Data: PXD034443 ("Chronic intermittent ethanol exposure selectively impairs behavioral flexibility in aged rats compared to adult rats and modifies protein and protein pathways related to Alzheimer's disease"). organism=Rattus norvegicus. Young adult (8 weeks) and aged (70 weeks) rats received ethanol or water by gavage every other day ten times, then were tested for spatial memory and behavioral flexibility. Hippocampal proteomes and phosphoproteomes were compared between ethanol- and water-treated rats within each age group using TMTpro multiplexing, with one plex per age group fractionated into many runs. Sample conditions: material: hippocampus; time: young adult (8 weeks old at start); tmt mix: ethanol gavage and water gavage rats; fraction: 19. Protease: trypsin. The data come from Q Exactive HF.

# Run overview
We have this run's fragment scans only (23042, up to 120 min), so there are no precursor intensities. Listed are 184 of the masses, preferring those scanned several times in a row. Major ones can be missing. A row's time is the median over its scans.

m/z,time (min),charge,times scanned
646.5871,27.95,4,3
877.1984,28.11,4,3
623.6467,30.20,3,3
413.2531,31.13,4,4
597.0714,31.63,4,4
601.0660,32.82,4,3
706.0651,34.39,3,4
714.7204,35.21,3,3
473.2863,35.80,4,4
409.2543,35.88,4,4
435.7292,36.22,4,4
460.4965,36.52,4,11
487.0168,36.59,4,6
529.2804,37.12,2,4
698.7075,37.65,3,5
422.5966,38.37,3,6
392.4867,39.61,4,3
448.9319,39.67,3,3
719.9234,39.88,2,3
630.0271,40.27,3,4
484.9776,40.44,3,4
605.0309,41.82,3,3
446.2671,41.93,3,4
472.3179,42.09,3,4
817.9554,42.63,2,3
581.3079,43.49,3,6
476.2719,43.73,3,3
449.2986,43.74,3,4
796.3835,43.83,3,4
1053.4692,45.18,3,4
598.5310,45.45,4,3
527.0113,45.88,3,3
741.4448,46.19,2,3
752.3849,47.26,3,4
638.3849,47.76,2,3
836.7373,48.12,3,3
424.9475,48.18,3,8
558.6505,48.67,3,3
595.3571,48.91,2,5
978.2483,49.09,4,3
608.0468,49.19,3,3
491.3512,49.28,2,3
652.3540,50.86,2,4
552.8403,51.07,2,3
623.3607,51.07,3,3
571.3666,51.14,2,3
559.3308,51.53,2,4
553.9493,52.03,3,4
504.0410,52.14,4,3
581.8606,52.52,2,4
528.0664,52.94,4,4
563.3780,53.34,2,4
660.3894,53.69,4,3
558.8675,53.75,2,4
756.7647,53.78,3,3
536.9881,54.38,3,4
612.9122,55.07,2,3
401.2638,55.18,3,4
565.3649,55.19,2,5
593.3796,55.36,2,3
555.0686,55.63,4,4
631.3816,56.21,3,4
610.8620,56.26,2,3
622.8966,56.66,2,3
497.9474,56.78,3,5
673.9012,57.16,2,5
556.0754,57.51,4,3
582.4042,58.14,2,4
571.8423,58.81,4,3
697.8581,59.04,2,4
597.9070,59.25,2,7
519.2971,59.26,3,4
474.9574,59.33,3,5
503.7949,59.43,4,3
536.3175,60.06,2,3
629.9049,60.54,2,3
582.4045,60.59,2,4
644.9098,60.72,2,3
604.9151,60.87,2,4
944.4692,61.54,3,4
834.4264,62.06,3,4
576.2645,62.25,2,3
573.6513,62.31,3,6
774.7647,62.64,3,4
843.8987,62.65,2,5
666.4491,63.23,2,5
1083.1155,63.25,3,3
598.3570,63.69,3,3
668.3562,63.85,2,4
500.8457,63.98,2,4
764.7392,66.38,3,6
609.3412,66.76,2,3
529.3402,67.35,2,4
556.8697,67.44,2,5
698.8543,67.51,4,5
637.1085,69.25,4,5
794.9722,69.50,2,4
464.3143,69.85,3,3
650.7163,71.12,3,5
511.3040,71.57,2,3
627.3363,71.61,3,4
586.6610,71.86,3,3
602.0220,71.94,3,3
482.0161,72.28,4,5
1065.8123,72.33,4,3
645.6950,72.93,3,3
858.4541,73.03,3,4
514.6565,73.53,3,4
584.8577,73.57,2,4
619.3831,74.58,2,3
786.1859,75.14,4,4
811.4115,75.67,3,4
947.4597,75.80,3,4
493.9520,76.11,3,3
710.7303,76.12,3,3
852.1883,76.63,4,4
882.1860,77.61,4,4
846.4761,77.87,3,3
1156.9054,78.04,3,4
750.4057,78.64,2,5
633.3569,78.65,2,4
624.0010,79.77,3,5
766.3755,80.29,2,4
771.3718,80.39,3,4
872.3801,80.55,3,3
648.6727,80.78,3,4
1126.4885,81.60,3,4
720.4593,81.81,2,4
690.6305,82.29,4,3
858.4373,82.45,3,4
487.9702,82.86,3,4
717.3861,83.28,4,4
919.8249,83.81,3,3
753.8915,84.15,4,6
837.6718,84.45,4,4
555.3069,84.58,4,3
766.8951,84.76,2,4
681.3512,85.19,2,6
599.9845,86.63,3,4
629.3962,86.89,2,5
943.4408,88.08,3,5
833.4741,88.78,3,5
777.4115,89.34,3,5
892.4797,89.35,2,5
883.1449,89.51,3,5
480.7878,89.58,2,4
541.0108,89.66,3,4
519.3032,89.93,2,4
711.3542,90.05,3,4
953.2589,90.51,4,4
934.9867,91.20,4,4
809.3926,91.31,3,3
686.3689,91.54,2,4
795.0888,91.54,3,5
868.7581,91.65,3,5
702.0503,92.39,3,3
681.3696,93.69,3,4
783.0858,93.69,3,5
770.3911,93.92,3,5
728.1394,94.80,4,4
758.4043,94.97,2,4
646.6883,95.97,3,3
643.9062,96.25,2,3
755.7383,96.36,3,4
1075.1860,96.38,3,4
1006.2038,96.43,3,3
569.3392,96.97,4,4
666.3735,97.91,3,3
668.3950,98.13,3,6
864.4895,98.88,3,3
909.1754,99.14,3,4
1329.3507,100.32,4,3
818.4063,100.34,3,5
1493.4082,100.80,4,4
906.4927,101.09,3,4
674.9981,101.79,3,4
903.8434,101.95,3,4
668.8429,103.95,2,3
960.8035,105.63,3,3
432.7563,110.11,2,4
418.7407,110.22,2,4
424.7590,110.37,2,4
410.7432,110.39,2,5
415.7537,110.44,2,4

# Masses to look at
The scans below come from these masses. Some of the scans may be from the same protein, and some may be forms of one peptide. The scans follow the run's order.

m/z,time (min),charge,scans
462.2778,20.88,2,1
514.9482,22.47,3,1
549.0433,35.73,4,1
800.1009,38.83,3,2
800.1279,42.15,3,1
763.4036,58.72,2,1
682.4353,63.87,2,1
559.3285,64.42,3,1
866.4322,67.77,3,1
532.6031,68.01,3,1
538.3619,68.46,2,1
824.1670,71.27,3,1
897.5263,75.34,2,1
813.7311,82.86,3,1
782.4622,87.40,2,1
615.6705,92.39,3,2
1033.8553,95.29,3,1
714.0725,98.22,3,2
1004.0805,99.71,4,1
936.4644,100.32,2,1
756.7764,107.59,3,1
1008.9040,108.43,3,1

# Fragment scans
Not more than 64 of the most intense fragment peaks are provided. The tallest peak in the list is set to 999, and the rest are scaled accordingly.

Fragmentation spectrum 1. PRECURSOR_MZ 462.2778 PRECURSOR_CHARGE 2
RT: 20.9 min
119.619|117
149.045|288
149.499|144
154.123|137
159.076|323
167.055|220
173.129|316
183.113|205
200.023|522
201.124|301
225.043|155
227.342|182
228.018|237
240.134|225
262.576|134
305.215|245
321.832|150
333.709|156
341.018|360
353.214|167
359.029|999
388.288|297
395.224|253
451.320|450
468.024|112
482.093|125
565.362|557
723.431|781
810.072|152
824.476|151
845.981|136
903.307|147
What each peak is: none
First choice: no confident match

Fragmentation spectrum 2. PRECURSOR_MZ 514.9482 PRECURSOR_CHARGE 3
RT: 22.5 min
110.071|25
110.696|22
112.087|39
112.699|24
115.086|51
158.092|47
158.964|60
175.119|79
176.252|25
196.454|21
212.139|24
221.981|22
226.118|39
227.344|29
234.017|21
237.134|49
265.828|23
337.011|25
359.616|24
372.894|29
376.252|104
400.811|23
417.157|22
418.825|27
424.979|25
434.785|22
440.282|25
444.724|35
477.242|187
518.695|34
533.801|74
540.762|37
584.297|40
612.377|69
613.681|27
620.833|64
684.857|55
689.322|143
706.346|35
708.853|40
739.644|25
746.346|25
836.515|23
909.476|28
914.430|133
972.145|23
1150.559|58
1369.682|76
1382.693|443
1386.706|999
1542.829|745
What each peak is: 175.12 -> y1, 477.24 -> y5, 689.32 -> y7, 914.43 -> y9, 584.30 -> y11^2, 376.25 -> b1, 533.80 -> b7^2, 620.83 -> b9^2, 684.86 -> b11^2, 158.09 -> y1-NH3, 1150.56 -> y11-NH3, 612.38 -> b3-NH3, 1542.83 -> precursor, 112.09 -> imm R-NH3
First choice: [TMTpro]-APRPQPDSSAGR - confident, 99%
Source protein: Wolframin ER transmembrane glycoprotein (Wfs1, E9PT53)

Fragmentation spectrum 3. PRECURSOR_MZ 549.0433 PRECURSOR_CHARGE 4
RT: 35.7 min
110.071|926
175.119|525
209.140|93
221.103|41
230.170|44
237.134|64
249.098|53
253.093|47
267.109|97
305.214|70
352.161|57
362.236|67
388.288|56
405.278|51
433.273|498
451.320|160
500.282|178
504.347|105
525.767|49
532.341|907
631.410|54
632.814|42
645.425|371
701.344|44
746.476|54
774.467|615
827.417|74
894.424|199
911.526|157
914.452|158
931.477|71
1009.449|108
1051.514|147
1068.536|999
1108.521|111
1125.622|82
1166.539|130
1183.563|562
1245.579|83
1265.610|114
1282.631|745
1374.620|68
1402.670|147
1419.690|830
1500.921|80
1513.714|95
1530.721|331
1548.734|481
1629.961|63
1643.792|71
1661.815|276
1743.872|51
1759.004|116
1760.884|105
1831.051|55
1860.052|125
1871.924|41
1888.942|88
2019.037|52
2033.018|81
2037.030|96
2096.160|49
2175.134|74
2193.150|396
What each peak is: 175.12 -> y1, 500.28 -> y4, 931.48 -> y8, 1068.54 -> y9, 1183.56 -> y10, 1282.63 -> y11, 1419.69 -> y12, 1548.73 -> y13, 1661.82 -> y14, 1760.88 -> y15, 362.24 -> b1, 433.27 -> b2, 532.34 -> b3, 645.43 -> b4, 774.47 -> b5, 911.53 -> b6, 1125.62 -> b8, 2019.04 -> b16, 827.42 -> y7-NH3, 914.45 -> y8-NH3, 1051.51 -> y9-NH3, 525.77 -> y9-H2O^2, 1166.54 -> y10-NH3, 1265.61 -> y11-NH3, 632.81 -> y11-H2O^2, 1402.67 -> y12-NH3, 701.34 -> y12-H2O^2, 1530.72 -> y13-H2O, 1643.79 -> y14-H2O, 1743.87 -> y15-NH3, 405.28 -> a2, 504.35 -> a3, 746.48 -> a5, 2193.15 -> precursor, 209.14 -> int HV-CO, 237.13 -> int HV, 249.10 -> int EH-H2O, 253.09 -> int DH, 267.11 -> int EH, 352.16 -> int HVD, 110.07 -> imm H, 305.21 -> cleaved tag
First choice: [TMTpro]-GAVIEHVDHSGMRPLDR - confident, 99%
Source protein: Protein TANC1 (Tanc1, Q6F6B3)

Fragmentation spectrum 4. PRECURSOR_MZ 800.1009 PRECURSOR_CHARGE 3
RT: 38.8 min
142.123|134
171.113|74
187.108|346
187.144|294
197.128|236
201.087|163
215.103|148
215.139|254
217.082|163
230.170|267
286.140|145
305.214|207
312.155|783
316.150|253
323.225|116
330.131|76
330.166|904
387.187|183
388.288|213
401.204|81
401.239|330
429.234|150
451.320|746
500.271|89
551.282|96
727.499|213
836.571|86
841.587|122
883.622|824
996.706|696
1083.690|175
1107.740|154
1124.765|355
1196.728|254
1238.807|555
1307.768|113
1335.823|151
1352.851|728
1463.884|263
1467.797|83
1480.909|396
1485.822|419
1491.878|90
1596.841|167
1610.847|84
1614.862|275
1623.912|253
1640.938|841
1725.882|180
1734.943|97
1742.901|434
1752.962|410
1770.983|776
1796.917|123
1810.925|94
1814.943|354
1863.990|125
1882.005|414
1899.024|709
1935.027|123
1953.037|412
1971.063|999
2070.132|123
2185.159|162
What each peak is: 451.32 -> y1, 883.62 -> y2, 996.71 -> y3, 1124.77 -> y4, 1238.81 -> y5, 1352.85 -> y6, 1480.91 -> y7, 1640.94 -> y8, 1899.02 -> y10, 215.14 -> b2, 330.17 -> b3, 429.23 -> b4, 500.27 -> b5, 1107.74 -> y4-NH3, 1335.82 -> y6-NH3, 1463.88 -> y7-NH3, 1623.91 -> y8-NH3, 1752.96 -> y9-NH3, 1882.01 -> y10-NH3, 1953.04 -> y11-NH3, 197.13 -> b2-H2O, 312.16 -> b3-H2O, 187.14 -> a2, 401.24 -> a4, 171.11 -> int VA, 187.11 -> int DV-CO, 201.09 -> int AE, 215.10 -> int DV, 217.08 -> int TD, 286.14 -> int DVA, 316.15 -> int TDV, 330.13 -> int AEE, 387.19 -> int TDVA, 305.21 -> cleaved tag
First choice: LTDVAEEC[Carbamidomethyl]QNNQLK[TMTpro]K[TMTpro] - confident, 99%
Source protein: 1-phosphatidylinositol 4,5-bisphosphate phosphodiesterase beta-1 (Plcb1, P10687)

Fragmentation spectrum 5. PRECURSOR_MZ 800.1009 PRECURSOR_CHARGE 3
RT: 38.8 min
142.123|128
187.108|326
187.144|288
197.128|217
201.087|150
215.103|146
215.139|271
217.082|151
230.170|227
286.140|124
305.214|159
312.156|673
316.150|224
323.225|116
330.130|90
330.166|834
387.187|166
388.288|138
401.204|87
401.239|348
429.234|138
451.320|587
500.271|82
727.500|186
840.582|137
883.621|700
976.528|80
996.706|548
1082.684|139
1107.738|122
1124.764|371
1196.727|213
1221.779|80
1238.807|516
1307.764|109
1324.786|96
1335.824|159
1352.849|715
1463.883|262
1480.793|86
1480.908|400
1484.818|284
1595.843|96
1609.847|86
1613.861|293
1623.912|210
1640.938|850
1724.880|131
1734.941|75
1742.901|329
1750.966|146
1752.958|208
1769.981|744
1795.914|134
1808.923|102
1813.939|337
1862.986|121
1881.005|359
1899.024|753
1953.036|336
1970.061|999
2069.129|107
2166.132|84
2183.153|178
The same precursor as scan 4 and at about the same time. Shared peaks include that scan's y2, y3, y4, y5, y6, y7, y8 and y10.
What each peak is: 451.32 -> y1, 883.62 -> y2, 996.71 -> y3, 1124.76 -> y4, 1238.81 -> y5, 1352.85 -> y6, 1480.91 -> y7, 1640.94 -> y8, 1769.98 -> y9, 1899.02 -> y10, 1970.06 -> y11, 2069.13 -> y12, 215.14 -> b2, 330.17 -> b3, 429.23 -> b4, 500.27 -> b5, 1107.74 -> y4-NH3, 1221.78 -> y5-NH3, 1335.82 -> y6-NH3, 1463.88 -> y7-NH3, 1623.91 -> y8-NH3, 1752.96 -> y9-NH3, 1881.01 -> y10-H2O, 1953.04 -> y11-NH3, 976.53 -> y11-H2O^2, 2166.13 -> y13-H2O, 197.13 -> b2-H2O, 312.16 -> b3-H2O, 187.14 -> a2, 401.24 -> a4, 187.11 -> int DV-CO, 201.09 -> int AE, 215.10 -> int DV, 217.08 -> int TD, 286.14 -> int DVA, 316.15 -> int TDV, 330.13 -> int AEE, 387.19 -> int TDVA, 305.21 -> cleaved tag
First choice: LTDVAEEC[Carbamidomethyl]QNNQLK[TMTpro]K[TMTpro] - confident, 99%
Source protein: 1-phosphatidylinositol 4,5-bisphosphate phosphodiesterase beta-1 (Plcb1, P10687)

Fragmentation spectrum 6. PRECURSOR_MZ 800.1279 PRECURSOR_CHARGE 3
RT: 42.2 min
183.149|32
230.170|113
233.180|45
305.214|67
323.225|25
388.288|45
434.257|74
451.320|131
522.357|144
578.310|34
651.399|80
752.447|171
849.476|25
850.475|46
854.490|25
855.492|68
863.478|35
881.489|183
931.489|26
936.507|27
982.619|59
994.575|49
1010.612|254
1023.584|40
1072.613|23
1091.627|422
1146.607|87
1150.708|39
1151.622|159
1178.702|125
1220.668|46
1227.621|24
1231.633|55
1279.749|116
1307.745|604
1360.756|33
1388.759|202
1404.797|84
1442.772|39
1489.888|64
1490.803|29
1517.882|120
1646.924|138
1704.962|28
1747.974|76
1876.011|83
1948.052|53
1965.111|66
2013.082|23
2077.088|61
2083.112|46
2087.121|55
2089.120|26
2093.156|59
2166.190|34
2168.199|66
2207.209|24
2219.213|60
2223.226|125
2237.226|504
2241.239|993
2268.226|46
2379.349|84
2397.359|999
What each peak is: 451.32 -> y1, 522.36 -> y2, 651.40 -> y3, 752.45 -> y4, 881.49 -> y5, 994.58 -> y6, 1091.63 -> y7, 1220.67 -> y8, 1388.76 -> y10, 1965.11 -> y13, 434.26 -> b1, 578.31 -> b3, 1010.61 -> b4, 1178.70 -> b6, 1307.75 -> b7, 1404.80 -> b8, 1517.88 -> b9, 1646.92 -> b10, 1747.97 -> b11, 1948.05 -> b13, 863.48 -> y5-H2O, 982.62 -> a4, 1150.71 -> a6, 1279.75 -> a7, 1489.89 -> a9, 305.21 -> cleaved tag
First choice: [TMTpro]-EGSK[TMTpro]PAEPIETEAK[TMTpro] - confident, 99%
Source protein: Protein TANC1 (Tanc1, Q6F6B3)

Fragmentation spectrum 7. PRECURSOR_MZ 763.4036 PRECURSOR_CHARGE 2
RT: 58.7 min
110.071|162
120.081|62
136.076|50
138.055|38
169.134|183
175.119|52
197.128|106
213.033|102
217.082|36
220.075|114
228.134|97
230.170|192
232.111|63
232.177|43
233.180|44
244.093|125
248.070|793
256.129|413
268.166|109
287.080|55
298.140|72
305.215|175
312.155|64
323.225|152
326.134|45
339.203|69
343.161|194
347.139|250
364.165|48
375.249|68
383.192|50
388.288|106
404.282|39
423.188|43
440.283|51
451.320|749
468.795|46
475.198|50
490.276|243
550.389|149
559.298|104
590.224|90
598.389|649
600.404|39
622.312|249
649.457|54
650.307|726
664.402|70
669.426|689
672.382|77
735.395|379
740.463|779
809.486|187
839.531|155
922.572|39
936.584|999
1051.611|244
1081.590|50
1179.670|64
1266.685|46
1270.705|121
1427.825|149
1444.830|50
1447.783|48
What each peak is: 451.32 -> y1, 598.39 -> y2, 669.43 -> y3, 740.46 -> y4, 839.53 -> y5, 936.58 -> y6, 468.80 -> y6^2, 1051.61 -> y7, 1179.67 -> y8, 248.07 -> b2, 347.14 -> b3, 475.20 -> b4, 590.22 -> b5, 220.08 -> a2, 169.13 -> int PV-CO, 197.13 -> int PV, 228.13 -> int VQ, 244.09 -> int QD, 268.17 -> int PVA, 312.16 -> int DPV, 339.20 -> int PVAA, 343.16 -> int VQD, 383.19 -> int DPVA, 120.08 -> imm F, 305.22 -> cleaved tag
First choice: SC[Carbamidomethyl]VQDPVAAFK[TMTpro] - confident, 99%
Source protein: Protein TANC1 (Tanc1, Q6F6B3)

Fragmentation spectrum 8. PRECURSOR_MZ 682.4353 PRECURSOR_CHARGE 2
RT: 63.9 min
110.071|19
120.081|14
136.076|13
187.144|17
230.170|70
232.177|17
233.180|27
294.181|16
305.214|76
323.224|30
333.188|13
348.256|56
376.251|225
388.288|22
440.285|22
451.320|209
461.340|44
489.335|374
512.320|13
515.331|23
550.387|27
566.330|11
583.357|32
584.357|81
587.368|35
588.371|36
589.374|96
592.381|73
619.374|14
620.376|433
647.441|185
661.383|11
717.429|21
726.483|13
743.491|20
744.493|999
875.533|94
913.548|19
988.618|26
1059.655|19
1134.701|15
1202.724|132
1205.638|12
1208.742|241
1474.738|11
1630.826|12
What each peak is: 451.32 -> y1, 550.39 -> y2, 647.44 -> y3, 744.49 -> y4, 875.53 -> y5, 988.62 -> y6, 376.25 -> b1, 489.34 -> b2, 620.38 -> b3, 717.43 -> b4, 913.55 -> b6, 726.48 -> y4-H2O, 348.26 -> a1, 461.34 -> a2, 592.38 -> a3, 294.18 -> int PPV, 305.21 -> cleaved tag
First choice: [TMTpro]-ALMPPVK[TMTpro] - confident, 99%
Source protein: Rho GTPase-activating protein 12 (Arhgap12, A0A8I6AN18)

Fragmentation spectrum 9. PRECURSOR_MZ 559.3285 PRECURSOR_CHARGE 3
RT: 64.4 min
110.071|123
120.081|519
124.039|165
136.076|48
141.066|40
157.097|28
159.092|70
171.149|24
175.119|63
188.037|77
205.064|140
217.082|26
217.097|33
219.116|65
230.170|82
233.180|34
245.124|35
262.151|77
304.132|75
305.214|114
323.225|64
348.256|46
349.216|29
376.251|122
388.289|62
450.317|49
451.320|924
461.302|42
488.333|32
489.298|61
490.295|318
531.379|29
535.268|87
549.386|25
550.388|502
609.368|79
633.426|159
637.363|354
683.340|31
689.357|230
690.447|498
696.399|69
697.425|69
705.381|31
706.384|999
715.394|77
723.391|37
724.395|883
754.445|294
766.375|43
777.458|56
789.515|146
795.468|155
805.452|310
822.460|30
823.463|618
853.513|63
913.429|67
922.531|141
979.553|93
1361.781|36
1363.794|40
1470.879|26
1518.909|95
What each peak is: 451.32 -> y1, 550.39 -> y2, 697.43 -> y3, 349.22 -> y3^2, 754.45 -> y4, 853.51 -> y5, 376.25 -> b1, 490.30 -> b2, 637.36 -> b3, 724.40 -> b4, 823.46 -> b5, 922.53 -> b6, 979.55 -> b7, 633.43 -> y3-CH4SO, 690.45 -> y4-CH4SO, 789.52 -> y5-CH4SO, 706.38 -> b4-H2O, 805.45 -> b5-H2O, 348.26 -> a1, 609.37 -> a3, 696.40 -> a4, 795.47 -> a5, 157.10 -> int VG, 205.06 -> int GM[Oxidation], 304.13 -> int VGM[Oxidation], 120.08 -> imm F, 305.21 -> cleaved tag
First choice: [TMTpro]-ANFSVVGM[Oxidation]VK[TMTpro] - confident, 99%
Source protein: Wolframin ER transmembrane glycoprotein (Wfs1, E9PT53)

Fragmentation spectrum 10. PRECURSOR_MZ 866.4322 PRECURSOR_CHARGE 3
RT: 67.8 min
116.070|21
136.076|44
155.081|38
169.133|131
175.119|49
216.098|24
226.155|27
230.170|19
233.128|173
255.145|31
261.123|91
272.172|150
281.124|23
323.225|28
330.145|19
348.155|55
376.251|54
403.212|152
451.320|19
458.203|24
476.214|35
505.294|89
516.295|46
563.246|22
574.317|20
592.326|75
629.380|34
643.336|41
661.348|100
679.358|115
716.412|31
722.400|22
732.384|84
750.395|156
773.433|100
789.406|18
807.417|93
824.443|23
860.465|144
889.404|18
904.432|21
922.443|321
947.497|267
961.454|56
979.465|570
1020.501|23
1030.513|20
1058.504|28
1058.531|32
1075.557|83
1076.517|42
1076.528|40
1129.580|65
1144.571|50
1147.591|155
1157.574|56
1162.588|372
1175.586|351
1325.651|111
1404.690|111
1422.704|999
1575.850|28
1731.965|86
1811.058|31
What each peak is: 175.12 -> y1, 272.17 -> y2, 403.21 -> y3, 516.30 -> y4, 629.38 -> y5, 716.41 -> y6, 773.43 -> y7, 860.47 -> y8, 947.50 -> y9, 1075.56 -> y10, 1162.59 -> y11, 1325.65 -> y12, 1422.70 -> y13, 376.25 -> b1, 505.29 -> b2, 592.33 -> b3, 679.36 -> b4, 750.40 -> b5, 807.42 -> b6, 922.44 -> b7, 979.47 -> b8, 1076.52 -> b9, 1175.59 -> b10, 255.15 -> y2-NH3, 1058.53 -> y10-NH3, 1144.57 -> y11-H2O, 1404.69 -> y13-H2O, 574.32 -> b3-H2O, 661.35 -> b4-H2O, 732.38 -> b5-H2O, 789.41 -> b6-H2O, 904.43 -> b7-H2O, 961.45 -> b8-H2O, 1058.50 -> b9-H2O, 1157.57 -> b10-H2O, 722.40 -> a5, 1147.59 -> a10, 155.08 -> int GP, 216.10 -> int SQ, 233.13 -> int PY-CO, 261.12 -> int PY, 330.15 -> int PYS-H2O, 348.16 -> int PYS, 476.21 -> int PYSQ, 563.25 -> int PYSQS, 136.08 -> imm Y
First choice: [TMTpro]-AESSAGDGPVPYSQSSGSLIMPR - confident, 99%
Source protein: Protein TANC1 (Tanc1, Q6F6B3)

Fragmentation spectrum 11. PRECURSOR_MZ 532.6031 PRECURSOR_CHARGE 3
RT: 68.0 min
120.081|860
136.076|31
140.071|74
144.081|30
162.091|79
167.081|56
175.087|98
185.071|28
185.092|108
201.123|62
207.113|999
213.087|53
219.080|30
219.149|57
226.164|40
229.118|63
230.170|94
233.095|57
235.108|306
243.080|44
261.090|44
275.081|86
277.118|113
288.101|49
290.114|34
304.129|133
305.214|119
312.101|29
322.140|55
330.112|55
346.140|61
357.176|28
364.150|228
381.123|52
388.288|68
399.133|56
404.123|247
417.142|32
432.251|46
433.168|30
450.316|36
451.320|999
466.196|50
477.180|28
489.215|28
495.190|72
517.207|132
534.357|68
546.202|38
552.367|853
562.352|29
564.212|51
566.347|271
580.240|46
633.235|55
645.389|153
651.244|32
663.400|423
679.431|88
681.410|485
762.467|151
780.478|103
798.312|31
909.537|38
What each peak is: 451.32 -> y1, 226.16 -> y1^2, 552.37 -> y2, 681.41 -> y3, 780.48 -> y4, 235.11 -> b2, 364.15 -> b3, 495.19 -> b4, 534.36 -> y2-H2O, 663.40 -> y3-H2O, 762.47 -> y4-H2O, 909.54 -> y5-H2O, 346.14 -> b3-H2O, 477.18 -> b4-H2O, 564.21 -> b5-H2O, 651.24 -> b6-H2O, 798.31 -> b7-H2O, 207.11 -> a2, 201.12 -> int VE-CO, 219.08 -> int MS, 229.12 -> int VE, 233.10 -> int EM-CO, 243.08 -> int EM-H2O, 261.09 -> int EM, 277.12 -> int FE, 304.13 -> int SSF-H2O, 322.14 -> int SSF, 120.08 -> imm F, 305.21 -> cleaved tag
First choice: SFEMSSFVETK[TMTpro] - confident, 99%
Source protein: 1-phosphatidylinositol 4,5-bisphosphate phosphodiesterase beta-1 (Plcb1, P10687)

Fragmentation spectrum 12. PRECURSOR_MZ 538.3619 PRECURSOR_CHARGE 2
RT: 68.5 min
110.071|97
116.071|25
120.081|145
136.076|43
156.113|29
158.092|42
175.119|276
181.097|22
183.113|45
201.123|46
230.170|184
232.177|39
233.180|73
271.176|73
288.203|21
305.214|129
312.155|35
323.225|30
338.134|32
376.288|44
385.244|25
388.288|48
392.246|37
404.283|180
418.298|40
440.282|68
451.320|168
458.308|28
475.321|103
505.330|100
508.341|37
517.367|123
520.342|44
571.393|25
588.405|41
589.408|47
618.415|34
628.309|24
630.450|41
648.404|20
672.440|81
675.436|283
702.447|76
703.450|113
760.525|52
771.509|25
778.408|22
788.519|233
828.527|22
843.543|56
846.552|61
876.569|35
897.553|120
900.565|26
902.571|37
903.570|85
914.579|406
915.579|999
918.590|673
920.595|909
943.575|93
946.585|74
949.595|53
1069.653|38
What each peak is: 175.12 -> y1, 288.20 -> y2, 458.31 -> y4, 571.39 -> y5, 672.44 -> y6, 404.28 -> b1, 505.33 -> b2, 618.42 -> b3, 675.44 -> b4, 788.52 -> b5, 158.09 -> y1-NH3, 271.18 -> y2-NH3, 376.29 -> a1, 760.53 -> a5, 305.21 -> cleaved tag
First choice: [TMTpro]-VTLGLIR - confident, 98%
Source protein: Ribosomal RNA-processing protein 40 (Exosc3, D3ZT51)

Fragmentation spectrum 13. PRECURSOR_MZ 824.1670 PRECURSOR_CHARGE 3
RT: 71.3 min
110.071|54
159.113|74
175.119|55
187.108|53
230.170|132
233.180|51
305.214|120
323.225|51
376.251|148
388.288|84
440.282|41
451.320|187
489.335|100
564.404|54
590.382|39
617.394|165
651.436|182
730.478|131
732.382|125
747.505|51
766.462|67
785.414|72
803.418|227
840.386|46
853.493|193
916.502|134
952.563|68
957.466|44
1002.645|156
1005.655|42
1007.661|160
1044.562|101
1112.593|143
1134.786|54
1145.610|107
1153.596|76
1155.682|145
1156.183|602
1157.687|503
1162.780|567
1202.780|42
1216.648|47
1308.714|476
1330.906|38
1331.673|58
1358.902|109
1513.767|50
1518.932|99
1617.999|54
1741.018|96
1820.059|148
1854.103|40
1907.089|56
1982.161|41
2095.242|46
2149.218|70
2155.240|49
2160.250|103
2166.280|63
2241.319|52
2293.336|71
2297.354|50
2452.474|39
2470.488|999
What each peak is: 451.32 -> y1, 564.40 -> y2, 651.44 -> y3, 766.46 -> y4, 853.49 -> y5, 952.56 -> y6, 1112.59 -> y7, 1308.71 -> y9, 1741.02 -> y10, 1854.10 -> y11, 1982.16 -> y12, 2095.24 -> y13, 376.25 -> b1, 489.34 -> b2, 617.39 -> b3, 730.48 -> b4, 1162.78 -> b5, 1358.90 -> b7, 1518.93 -> b8, 1618.00 -> b9, 1820.06 -> b11, 1907.09 -> b12, 1134.79 -> a5, 1330.91 -> a7, 2470.49 -> precursor, 305.21 -> cleaved tag
First choice: [TMTpro]-ALQLK[TMTpro]PVC[Carbamidomethyl]VSDSLK[TMTpro] - confident, 99%
Source protein: 1-phosphatidylinositol 4,5-bisphosphate phosphodiesterase beta-1 (Plcb1, P10687)

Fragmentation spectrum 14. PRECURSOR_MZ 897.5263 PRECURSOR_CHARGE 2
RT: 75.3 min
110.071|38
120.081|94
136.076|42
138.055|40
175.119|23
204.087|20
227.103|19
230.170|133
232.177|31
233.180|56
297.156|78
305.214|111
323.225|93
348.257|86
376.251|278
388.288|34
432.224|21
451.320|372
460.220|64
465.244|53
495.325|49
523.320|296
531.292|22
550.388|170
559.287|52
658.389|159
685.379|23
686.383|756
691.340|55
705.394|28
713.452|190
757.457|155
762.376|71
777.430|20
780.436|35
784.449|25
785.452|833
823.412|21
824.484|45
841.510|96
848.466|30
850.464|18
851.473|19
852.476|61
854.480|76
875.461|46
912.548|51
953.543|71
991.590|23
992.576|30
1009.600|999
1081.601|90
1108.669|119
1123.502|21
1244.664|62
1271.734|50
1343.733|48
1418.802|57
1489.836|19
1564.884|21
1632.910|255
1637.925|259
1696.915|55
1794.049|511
What each peak is: 451.32 -> y1, 550.39 -> y2, 713.45 -> y3, 841.51 -> y4, 912.55 -> y5, 1009.60 -> y6, 1108.67 -> y7, 1271.73 -> y8, 1418.80 -> y9, 376.25 -> b1, 523.32 -> b2, 686.38 -> b3, 785.45 -> b4, 953.54 -> b6, 1081.60 -> b7, 1244.66 -> b8, 1343.73 -> b9, 824.48 -> y4-NH3, 992.58 -> y6-NH3, 348.26 -> a1, 495.33 -> a2, 658.39 -> a3, 757.46 -> a4, 1794.05 -> precursor, 297.16 -> int PAQ, 460.22 -> int PAQY, 559.29 -> int PAQYV, 120.08 -> imm F, 136.08 -> imm Y, 305.21 -> cleaved tag
First choice: [TMTpro]-AFYVPAQYVK[TMTpro] - confident, 99%
Source protein: Rho GTPase-activating protein 12 (Arhgap12, A0A8I6AN18)

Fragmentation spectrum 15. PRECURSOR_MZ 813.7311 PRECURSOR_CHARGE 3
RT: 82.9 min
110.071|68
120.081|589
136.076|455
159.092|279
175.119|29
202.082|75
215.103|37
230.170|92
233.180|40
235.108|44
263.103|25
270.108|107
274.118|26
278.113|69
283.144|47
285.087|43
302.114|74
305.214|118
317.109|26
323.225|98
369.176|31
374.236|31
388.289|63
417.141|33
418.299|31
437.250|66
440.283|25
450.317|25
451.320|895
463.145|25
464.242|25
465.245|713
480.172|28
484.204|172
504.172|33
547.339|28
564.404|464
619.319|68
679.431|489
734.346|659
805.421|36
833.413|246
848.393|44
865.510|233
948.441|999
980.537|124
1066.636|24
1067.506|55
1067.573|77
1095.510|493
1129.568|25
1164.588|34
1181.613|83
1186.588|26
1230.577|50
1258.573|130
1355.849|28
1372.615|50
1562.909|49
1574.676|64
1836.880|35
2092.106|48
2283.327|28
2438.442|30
What each peak is: 451.32 -> y1, 564.40 -> y2, 679.43 -> y3, 865.51 -> y4, 980.54 -> y5, 1067.57 -> y6, 1181.61 -> y7, 465.25 -> b1, 619.32 -> b3, 734.35 -> b4, 833.41 -> b5, 948.44 -> b6, 1095.51 -> b7, 1258.57 -> b8, 1372.62 -> b9, 1574.68 -> b11, 1164.59 -> y7-NH3, 437.25 -> a1, 805.42 -> a5, 1230.58 -> a8, 202.08 -> int NS, 215.10 -> int DV, 235.11 -> int DF-CO, 263.10 -> int DF, 270.11 -> int PGD, 274.12 -> int DW-CO, 278.11 -> int YN, 302.11 -> int DW, 317.11 -> int NSD, 369.18 -> int PGDV, 417.14 -> int DWD, 480.17 -> int YNSD, 484.20 -> int PGDVD, 504.17 -> int SDWD, 120.08 -> imm F, 136.08 -> imm Y, 159.09 -> imm W, 305.21 -> cleaved tag
First choice: [TMTpro]-C[Carbamidomethyl]PGDVDFYNSDWDIK[TMTpro] - confident, 99%
Source protein: Oligophrenin-1 (Ophn1, P0CAX5)

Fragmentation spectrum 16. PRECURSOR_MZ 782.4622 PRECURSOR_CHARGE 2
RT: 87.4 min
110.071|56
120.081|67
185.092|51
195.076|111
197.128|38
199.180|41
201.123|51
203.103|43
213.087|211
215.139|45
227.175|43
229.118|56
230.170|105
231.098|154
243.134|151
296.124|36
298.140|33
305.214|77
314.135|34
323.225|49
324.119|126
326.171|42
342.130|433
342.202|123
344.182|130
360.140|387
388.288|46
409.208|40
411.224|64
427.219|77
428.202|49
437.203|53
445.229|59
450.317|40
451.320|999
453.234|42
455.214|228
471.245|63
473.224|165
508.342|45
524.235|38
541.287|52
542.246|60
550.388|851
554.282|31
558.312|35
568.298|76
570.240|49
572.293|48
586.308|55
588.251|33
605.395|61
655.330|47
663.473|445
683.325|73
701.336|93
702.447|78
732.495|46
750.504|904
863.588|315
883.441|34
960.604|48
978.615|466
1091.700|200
What each peak is: 451.32 -> y1, 550.39 -> y2, 663.47 -> y3, 750.50 -> y4, 863.59 -> y5, 978.62 -> y6, 1091.70 -> y7, 231.10 -> b2, 360.14 -> b3, 473.22 -> b4, 586.31 -> b5, 701.34 -> b6, 732.50 -> y4-H2O, 960.60 -> y6-H2O, 213.09 -> b2-H2O, 342.13 -> b3-H2O, 455.21 -> b4-H2O, 568.30 -> b5-H2O, 683.33 -> b6-H2O, 883.44 -> b8-H2O, 203.10 -> a2, 445.23 -> a4, 558.31 -> a5, 199.18 -> int LL-CO, 201.12 -> int LS, 215.14 -> int EL-CO, 227.18 -> int LL, 229.12 -> int LD, 243.13 -> int EL, 326.17 -> int TEL-H2O, 342.20 -> int LLD, 344.18 -> int TEL, 471.25 -> int ELLD, 305.21 -> cleaved tag
First choice: ETELLDLSLVK[TMTpro] - confident, 99%
Source protein: 1-phosphatidylinositol 4,5-bisphosphate phosphodiesterase beta-1 (Plcb1, P10687)

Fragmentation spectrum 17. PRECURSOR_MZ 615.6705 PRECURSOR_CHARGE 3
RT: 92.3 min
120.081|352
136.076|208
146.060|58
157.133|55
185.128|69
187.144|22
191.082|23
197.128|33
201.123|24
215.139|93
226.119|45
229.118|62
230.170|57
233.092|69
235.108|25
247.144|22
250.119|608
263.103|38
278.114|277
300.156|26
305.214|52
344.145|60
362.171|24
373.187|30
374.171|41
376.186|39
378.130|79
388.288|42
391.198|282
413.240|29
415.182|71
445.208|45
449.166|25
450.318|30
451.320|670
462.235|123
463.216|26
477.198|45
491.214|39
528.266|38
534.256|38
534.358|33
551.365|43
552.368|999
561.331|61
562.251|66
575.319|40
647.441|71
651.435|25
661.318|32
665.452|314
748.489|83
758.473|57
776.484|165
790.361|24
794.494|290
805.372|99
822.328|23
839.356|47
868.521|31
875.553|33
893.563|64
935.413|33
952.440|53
What each peak is: 451.32 -> y1, 552.37 -> y2, 665.45 -> y3, 794.49 -> y4, 893.56 -> y5, 278.11 -> b2, 391.20 -> b3, 462.24 -> b4, 575.32 -> b5, 805.37 -> b7, 952.44 -> b8, 534.36 -> y2-H2O, 647.44 -> y3-H2O, 776.48 -> y4-H2O, 875.55 -> y5-H2O, 373.19 -> b3-H2O, 374.17 -> b3-NH3, 445.21 -> b4-NH3, 935.41 -> b8-NH3, 250.12 -> a2, 157.13 -> int IA-CO, 185.13 -> int IA, 187.14 -> int LT-CO, 197.13 -> int LT-H2O, 201.12 -> int LD-CO, 215.14 -> int LT, 229.12 -> int LD, 235.11 -> int DF-CO, 247.14 -> int FV, 263.10 -> int DF, 300.16 -> int ALD, 344.15 -> int LDD, 362.17 -> int DFV, 376.19 -> int FVE, 378.13 -> int DDF, 413.24 -> int IALD, 415.18 -> int ALDD, 477.20 -> int DDFV, 491.21 -> int LDDF, 120.08 -> imm F, 136.08 -> imm Y, 305.21 -> cleaved tag
First choice: NYIALDDFVELTK[TMTpro] - confident, 99%
Source protein: Wolframin ER transmembrane glycoprotein (Wfs1, E9PT53)

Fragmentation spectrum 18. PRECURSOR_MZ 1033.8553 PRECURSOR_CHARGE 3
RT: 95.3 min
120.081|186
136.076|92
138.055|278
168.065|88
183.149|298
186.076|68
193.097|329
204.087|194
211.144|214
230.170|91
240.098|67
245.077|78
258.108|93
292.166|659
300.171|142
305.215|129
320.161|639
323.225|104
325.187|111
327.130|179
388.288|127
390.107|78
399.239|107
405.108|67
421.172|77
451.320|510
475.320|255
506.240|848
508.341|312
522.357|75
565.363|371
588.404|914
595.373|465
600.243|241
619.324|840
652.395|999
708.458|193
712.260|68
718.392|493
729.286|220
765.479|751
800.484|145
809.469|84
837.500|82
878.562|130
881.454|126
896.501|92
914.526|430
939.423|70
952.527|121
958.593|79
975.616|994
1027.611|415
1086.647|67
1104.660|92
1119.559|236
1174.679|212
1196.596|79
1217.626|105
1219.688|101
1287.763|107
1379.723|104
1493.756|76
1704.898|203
What each peak is: 451.32 -> y1, 508.34 -> y2, 595.37 -> y3, 708.46 -> y4, 837.50 -> y5, 952.53 -> y6, 1196.60 -> y8, 475.32 -> b2, 588.40 -> b3, 800.48 -> b5, 914.53 -> b6, 1027.61 -> b7, 1174.68 -> b8, 1287.76 -> b9, 327.13 -> int PN[Deamidated]N, 120.08 -> imm F, 305.22 -> cleaved tag
First choice: [TMTpro]-GIIPN[Deamidated]NLFLQDEDEDEDELSGK[TMTpro] - fairly confident, 95%
Source protein: Wolframin ER transmembrane glycoprotein (Wfs1, E9PT53)

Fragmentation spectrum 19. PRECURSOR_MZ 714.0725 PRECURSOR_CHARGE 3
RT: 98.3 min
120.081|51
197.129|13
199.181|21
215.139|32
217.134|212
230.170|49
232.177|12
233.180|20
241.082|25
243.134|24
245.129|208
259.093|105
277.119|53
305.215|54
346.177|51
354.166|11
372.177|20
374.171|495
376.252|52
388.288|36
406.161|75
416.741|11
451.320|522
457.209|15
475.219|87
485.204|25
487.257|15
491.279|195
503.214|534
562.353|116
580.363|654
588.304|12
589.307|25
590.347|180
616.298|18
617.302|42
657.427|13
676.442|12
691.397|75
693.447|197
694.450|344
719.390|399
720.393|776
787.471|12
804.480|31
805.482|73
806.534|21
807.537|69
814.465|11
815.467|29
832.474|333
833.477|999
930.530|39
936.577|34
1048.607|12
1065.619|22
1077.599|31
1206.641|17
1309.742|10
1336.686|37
What each peak is: 451.32 -> y1, 580.36 -> y2, 693.45 -> y3, 806.53 -> y4, 376.25 -> b1, 491.28 -> b2, 590.35 -> b3, 719.39 -> b4, 832.47 -> b5, 814.47 -> b5-H2O, 562.35 -> a3, 691.40 -> a4, 804.48 -> a5, 354.17 -> int EEI-H2O, 372.18 -> int EEI, 374.17 -> int PFE, 406.16 -> int FEE, 487.26 -> int EIPF, 503.21 -> int PFEE, 616.30 -> int PFEEI, 120.08 -> imm F, 305.22 -> cleaved tag
First choice: [TMTpro]-ADVEIPFEEILEK[TMTpro] - confident, 99%
Source protein: Wolframin ER transmembrane glycoprotein (Wfs1, E9PT53)

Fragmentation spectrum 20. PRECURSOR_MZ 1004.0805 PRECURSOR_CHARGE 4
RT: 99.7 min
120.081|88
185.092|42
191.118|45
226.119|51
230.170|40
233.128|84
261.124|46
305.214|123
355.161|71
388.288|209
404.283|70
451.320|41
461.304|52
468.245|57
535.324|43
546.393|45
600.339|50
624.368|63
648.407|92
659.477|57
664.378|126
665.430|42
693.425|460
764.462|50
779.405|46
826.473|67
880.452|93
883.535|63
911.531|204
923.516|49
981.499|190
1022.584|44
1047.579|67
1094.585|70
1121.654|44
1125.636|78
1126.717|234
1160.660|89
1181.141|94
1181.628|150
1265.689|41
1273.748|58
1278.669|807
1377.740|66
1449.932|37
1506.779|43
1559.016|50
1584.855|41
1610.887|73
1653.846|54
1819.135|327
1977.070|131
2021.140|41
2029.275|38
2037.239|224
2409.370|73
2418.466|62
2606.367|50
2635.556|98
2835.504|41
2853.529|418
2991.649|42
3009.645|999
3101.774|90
What each peak is: 664.38 -> y6, 779.41 -> y7, 880.45 -> y8, 981.50 -> y9, 1094.59 -> y10, 1278.67 -> y12, 1377.74 -> y13, 1506.78 -> y14, 1653.85 -> y15, 1977.07 -> y18, 2409.37 -> y19, 2635.56 -> y21, 911.53 -> b5, 1265.69 -> b8, 2037.24 -> b12, 191.12 -> a2, 883.54 -> a5, 355.16 -> int PQE, 468.25 -> int PQEI, 600.34 -> int PLLFE, 659.48 -> int LLK[TMTpro], 693.43 -> int PYK[TMTpro], 764.46 -> int APYK[TMTpro], 1047.58 -> int PYK[TMTpro]PQE, 120.08 -> imm F, 305.21 -> cleaved tag
First choice: FAPYK[TMTpro]PQEILLK[TMTpro]PLLFEVPSITTDSVFVGR - confident, 99%
Source protein: Protein TANC1 (Tanc1, Q6F6B3)

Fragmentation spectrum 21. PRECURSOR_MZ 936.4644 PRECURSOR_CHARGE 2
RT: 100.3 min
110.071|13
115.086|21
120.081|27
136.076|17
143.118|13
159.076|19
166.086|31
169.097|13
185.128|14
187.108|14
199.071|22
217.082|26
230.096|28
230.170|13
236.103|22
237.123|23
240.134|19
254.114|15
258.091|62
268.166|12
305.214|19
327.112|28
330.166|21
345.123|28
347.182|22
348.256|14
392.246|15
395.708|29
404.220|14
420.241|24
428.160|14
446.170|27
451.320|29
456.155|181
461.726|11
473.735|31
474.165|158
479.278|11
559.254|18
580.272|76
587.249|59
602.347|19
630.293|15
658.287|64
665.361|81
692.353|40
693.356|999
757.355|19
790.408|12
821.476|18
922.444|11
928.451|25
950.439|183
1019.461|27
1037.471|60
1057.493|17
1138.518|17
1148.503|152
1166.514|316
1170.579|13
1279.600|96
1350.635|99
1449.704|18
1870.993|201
What each peak is: 166.09 -> y1, 237.12 -> y2, 420.24 -> b1, 580.27 -> b2, 693.36 -> b3, 790.41 -> b4, 950.44 -> b5, 1037.47 -> b6, 1166.51 -> b7, 1279.60 -> b8, 1350.64 -> b9, 1449.70 -> b10, 1019.46 -> b6-H2O, 1148.50 -> b7-H2O, 392.25 -> a1, 665.36 -> a3, 922.44 -> a5, 1138.52 -> a7, 159.08 -> int SA, 169.10 -> int VS-H2O, 185.13 -> int LA, 187.11 -> int VS, 199.07 -> int SE-H2O, 217.08 -> int SE, 230.10 -> int PC[Carbamidomethyl]-CO, 258.09 -> int PC[Carbamidomethyl], 327.11 -> int PC[Carbamidomethyl]S-H2O, 330.17 -> int SEL, 345.12 -> int PC[Carbamidomethyl]S, 474.17 -> int PC[Carbamidomethyl]SE, 587.25 -> int PC[Carbamidomethyl]SEL, 658.29 -> int PC[Carbamidomethyl]SELA, 120.08 -> imm F, 305.21 -> cleaved tag
First choice: [TMTpro]-DC[Carbamidomethyl]IPC[Carbamidomethyl]SELAVVSAF - confident, 99%
Source protein: Wolframin ER transmembrane glycoprotein (Wfs1, E9PT53)

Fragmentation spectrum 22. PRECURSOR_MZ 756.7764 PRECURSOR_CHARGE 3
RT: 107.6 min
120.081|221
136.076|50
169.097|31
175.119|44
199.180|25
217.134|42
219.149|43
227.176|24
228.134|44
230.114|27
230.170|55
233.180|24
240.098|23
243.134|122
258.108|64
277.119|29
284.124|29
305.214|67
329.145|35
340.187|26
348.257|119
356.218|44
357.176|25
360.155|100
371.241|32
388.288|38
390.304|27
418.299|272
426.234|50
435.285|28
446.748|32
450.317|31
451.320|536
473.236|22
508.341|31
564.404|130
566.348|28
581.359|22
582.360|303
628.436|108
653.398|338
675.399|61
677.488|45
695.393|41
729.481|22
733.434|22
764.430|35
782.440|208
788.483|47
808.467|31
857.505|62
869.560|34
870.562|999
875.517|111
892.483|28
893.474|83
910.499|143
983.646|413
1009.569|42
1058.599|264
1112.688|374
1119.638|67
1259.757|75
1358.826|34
What each peak is: 451.32 -> y1, 582.36 -> y2, 653.40 -> y3, 782.44 -> y4, 910.50 -> y5, 1009.57 -> y6, 418.30 -> b1, 628.44 -> b3, 870.56 -> b5, 983.65 -> b6, 1112.69 -> b7, 1259.76 -> b8, 1358.83 -> b9, 764.43 -> y4-H2O, 892.48 -> y5-H2O, 893.47 -> y5-NH3, 446.75 -> y5-H2O^2, 390.30 -> a1, 199.18 -> int IL-CO, 227.18 -> int IL, 228.13 -> int VQ, 230.11 -> int QE-CO, 240.10 -> int QE-H2O, 243.13 -> int LE, 258.11 -> int QE, 277.12 -> int EF, 329.15 -> int QEA, 340.19 -> int PLE, 356.22 -> int LEI, 357.18 -> int VQE, 695.39 -> int PLEILE, 120.08 -> imm F, 305.21 -> cleaved tag
First choice: [TMTpro]-LPLEILEFVQEAMK[TMTpro] - confident, 99%
Source protein: 1-phosphatidylinositol 4,5-bisphosphate phosphodiesterase beta-1 (Plcb1, P10687)

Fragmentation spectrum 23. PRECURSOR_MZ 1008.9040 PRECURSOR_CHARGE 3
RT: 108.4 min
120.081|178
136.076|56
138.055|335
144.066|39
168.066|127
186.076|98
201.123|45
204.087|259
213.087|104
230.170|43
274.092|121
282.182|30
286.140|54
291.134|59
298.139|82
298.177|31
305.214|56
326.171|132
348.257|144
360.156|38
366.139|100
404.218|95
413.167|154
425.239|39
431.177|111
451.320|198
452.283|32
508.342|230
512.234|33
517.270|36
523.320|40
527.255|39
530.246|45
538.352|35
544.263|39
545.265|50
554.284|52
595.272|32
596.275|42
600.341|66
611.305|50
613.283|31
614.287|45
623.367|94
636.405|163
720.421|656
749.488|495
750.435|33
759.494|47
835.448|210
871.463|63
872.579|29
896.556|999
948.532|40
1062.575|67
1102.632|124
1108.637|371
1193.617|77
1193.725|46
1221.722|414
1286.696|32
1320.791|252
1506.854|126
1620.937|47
What each peak is: 451.32 -> y1, 508.34 -> y2, 623.37 -> y3, 720.42 -> y4, 835.45 -> y5, 948.53 -> y6, 1062.58 -> y7, 1193.62 -> y8, 452.28 -> b1, 523.32 -> b2, 636.41 -> b3, 749.49 -> b4, 896.56 -> b5, 1108.64 -> b7, 1221.72 -> b8, 1320.79 -> b9, 1506.85 -> b11, 1193.73 -> a8, 213.09 -> int PD, 286.14 -> int VEG, 326.17 -> int PDL, 360.16 -> int FPD, 425.24 -> int PDLV, 554.28 -> int PDLVE, 611.31 -> int PDLVEG, 120.08 -> imm F, 305.21 -> cleaved tag
First choice: [TMTpro]-FALIFPDLVEGLVLMNIDPN[Deamidated]GK[TMTpro] - confident, 99%
Source protein: Isoform 4 of Protein NDRG4 (Ndrg4, Q9Z2L9-4) (or a close relative)

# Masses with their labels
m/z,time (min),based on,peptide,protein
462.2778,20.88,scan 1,unassigned,-
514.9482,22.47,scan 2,[TMTpro]-APRPQPDSSAGR,Wfs1
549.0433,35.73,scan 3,[TMTpro]-GAVIEHVDHSGMRPLDR,Tanc1
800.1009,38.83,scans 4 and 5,LTDVAEEC[Carbamidomethyl]QNNQLK[TMTpro]K[TMTpro],Plcb1
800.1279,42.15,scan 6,[TMTpro]-EGSK[TMTpro]PAEPIETEAK[TMTpro],Tanc1
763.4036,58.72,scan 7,SC[Carbamidomethyl]VQDPVAAFK[TMTpro],Tanc1
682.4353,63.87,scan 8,[TMTpro]-ALMPPVK[TMTpro],Arhgap12
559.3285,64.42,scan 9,[TMTpro]-ANFSVVGM[Oxidation]VK[TMTpro],Wfs1
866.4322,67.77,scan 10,[TMTpro]-AESSAGDGPVPYSQSSGSLIMPR,Tanc1
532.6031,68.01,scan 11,SFEMSSFVETK[TMTpro],Plcb1
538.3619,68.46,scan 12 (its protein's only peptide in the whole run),[TMTpro]-VTLGLIR,Exosc3 (rests on one peptide)
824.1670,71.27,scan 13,[TMTpro]-ALQLK[TMTpro]PVC[Carbamidomethyl]VSDSLK[TMTpro],Plcb1
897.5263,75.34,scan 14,[TMTpro]-AFYVPAQYVK[TMTpro],Arhgap12
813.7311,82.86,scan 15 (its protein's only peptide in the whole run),[TMTpro]-C[Carbamidomethyl]PGDVDFYNSDWDIK[TMTpro],Ophn1 (rests on one peptide)
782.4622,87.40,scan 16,ETELLDLSLVK[TMTpro],Plcb1
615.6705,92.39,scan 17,NYIALDDFVELTK[TMTpro],Wfs1
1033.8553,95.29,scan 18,[TMTpro]-GIIPN[Deamidated]NLFLQDEDEDEDELSGK[TMTpro],Wfs1
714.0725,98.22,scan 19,[TMTpro]-ADVEIPFEEILEK[TMTpro],Wfs1
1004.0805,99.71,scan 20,FAPYK[TMTpro]PQEILLK[TMTpro]PLLFEVPSITTDSVFVGR,Tanc1
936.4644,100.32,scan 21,[TMTpro]-DC[Carbamidomethyl]IPC[Carbamidomethyl]SELAVVSAF,Wfs1
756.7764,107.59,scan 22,[TMTpro]-LPLEILEFVQEAMK[TMTpro],Plcb1
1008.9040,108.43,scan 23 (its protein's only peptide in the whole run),[TMTpro]-FALIFPDLVEGLVLMNIDPN[Deamidated]GK[TMTpro],Ndrg4 (or a close relative) (rests on one peptide)

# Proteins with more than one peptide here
- Scans 2, 9, 17, 18, 19 and 21: 6 peptides of Wolframin ER transmembrane glycoprotein (Wfs1, E9PT53). These scans cover residues 96-107, 136-148, 294-306, 311-332, 480-493 and 671-680 of its 943 residues.
- Scans 3, 6, 7, 10 and 20: 5 peptides of Protein TANC1 (Tanc1, Q6F6B3). These scans cover residues 108-121, 285-307, 349-378, 546-556 and 1224-1240 of its 1849 residues.
- Scans 4, 5, 11, 13, 16 and 22: 5 peptides of 1-phosphatidylinositol 4,5-bisphosphate phosphodiesterase beta-1 (Plcb1, P10687). These scans cover residues 10-23, 60-70, 564-574, 1042-1056 and 1157-1170 of its 1216 residues.
- Scans 8 and 14: 2 peptides of Rho GTPase-activating protein 12 (Arhgap12, A0A8I6AN18). These scans cover residues 59-68 and 74-80 of its 843 residues.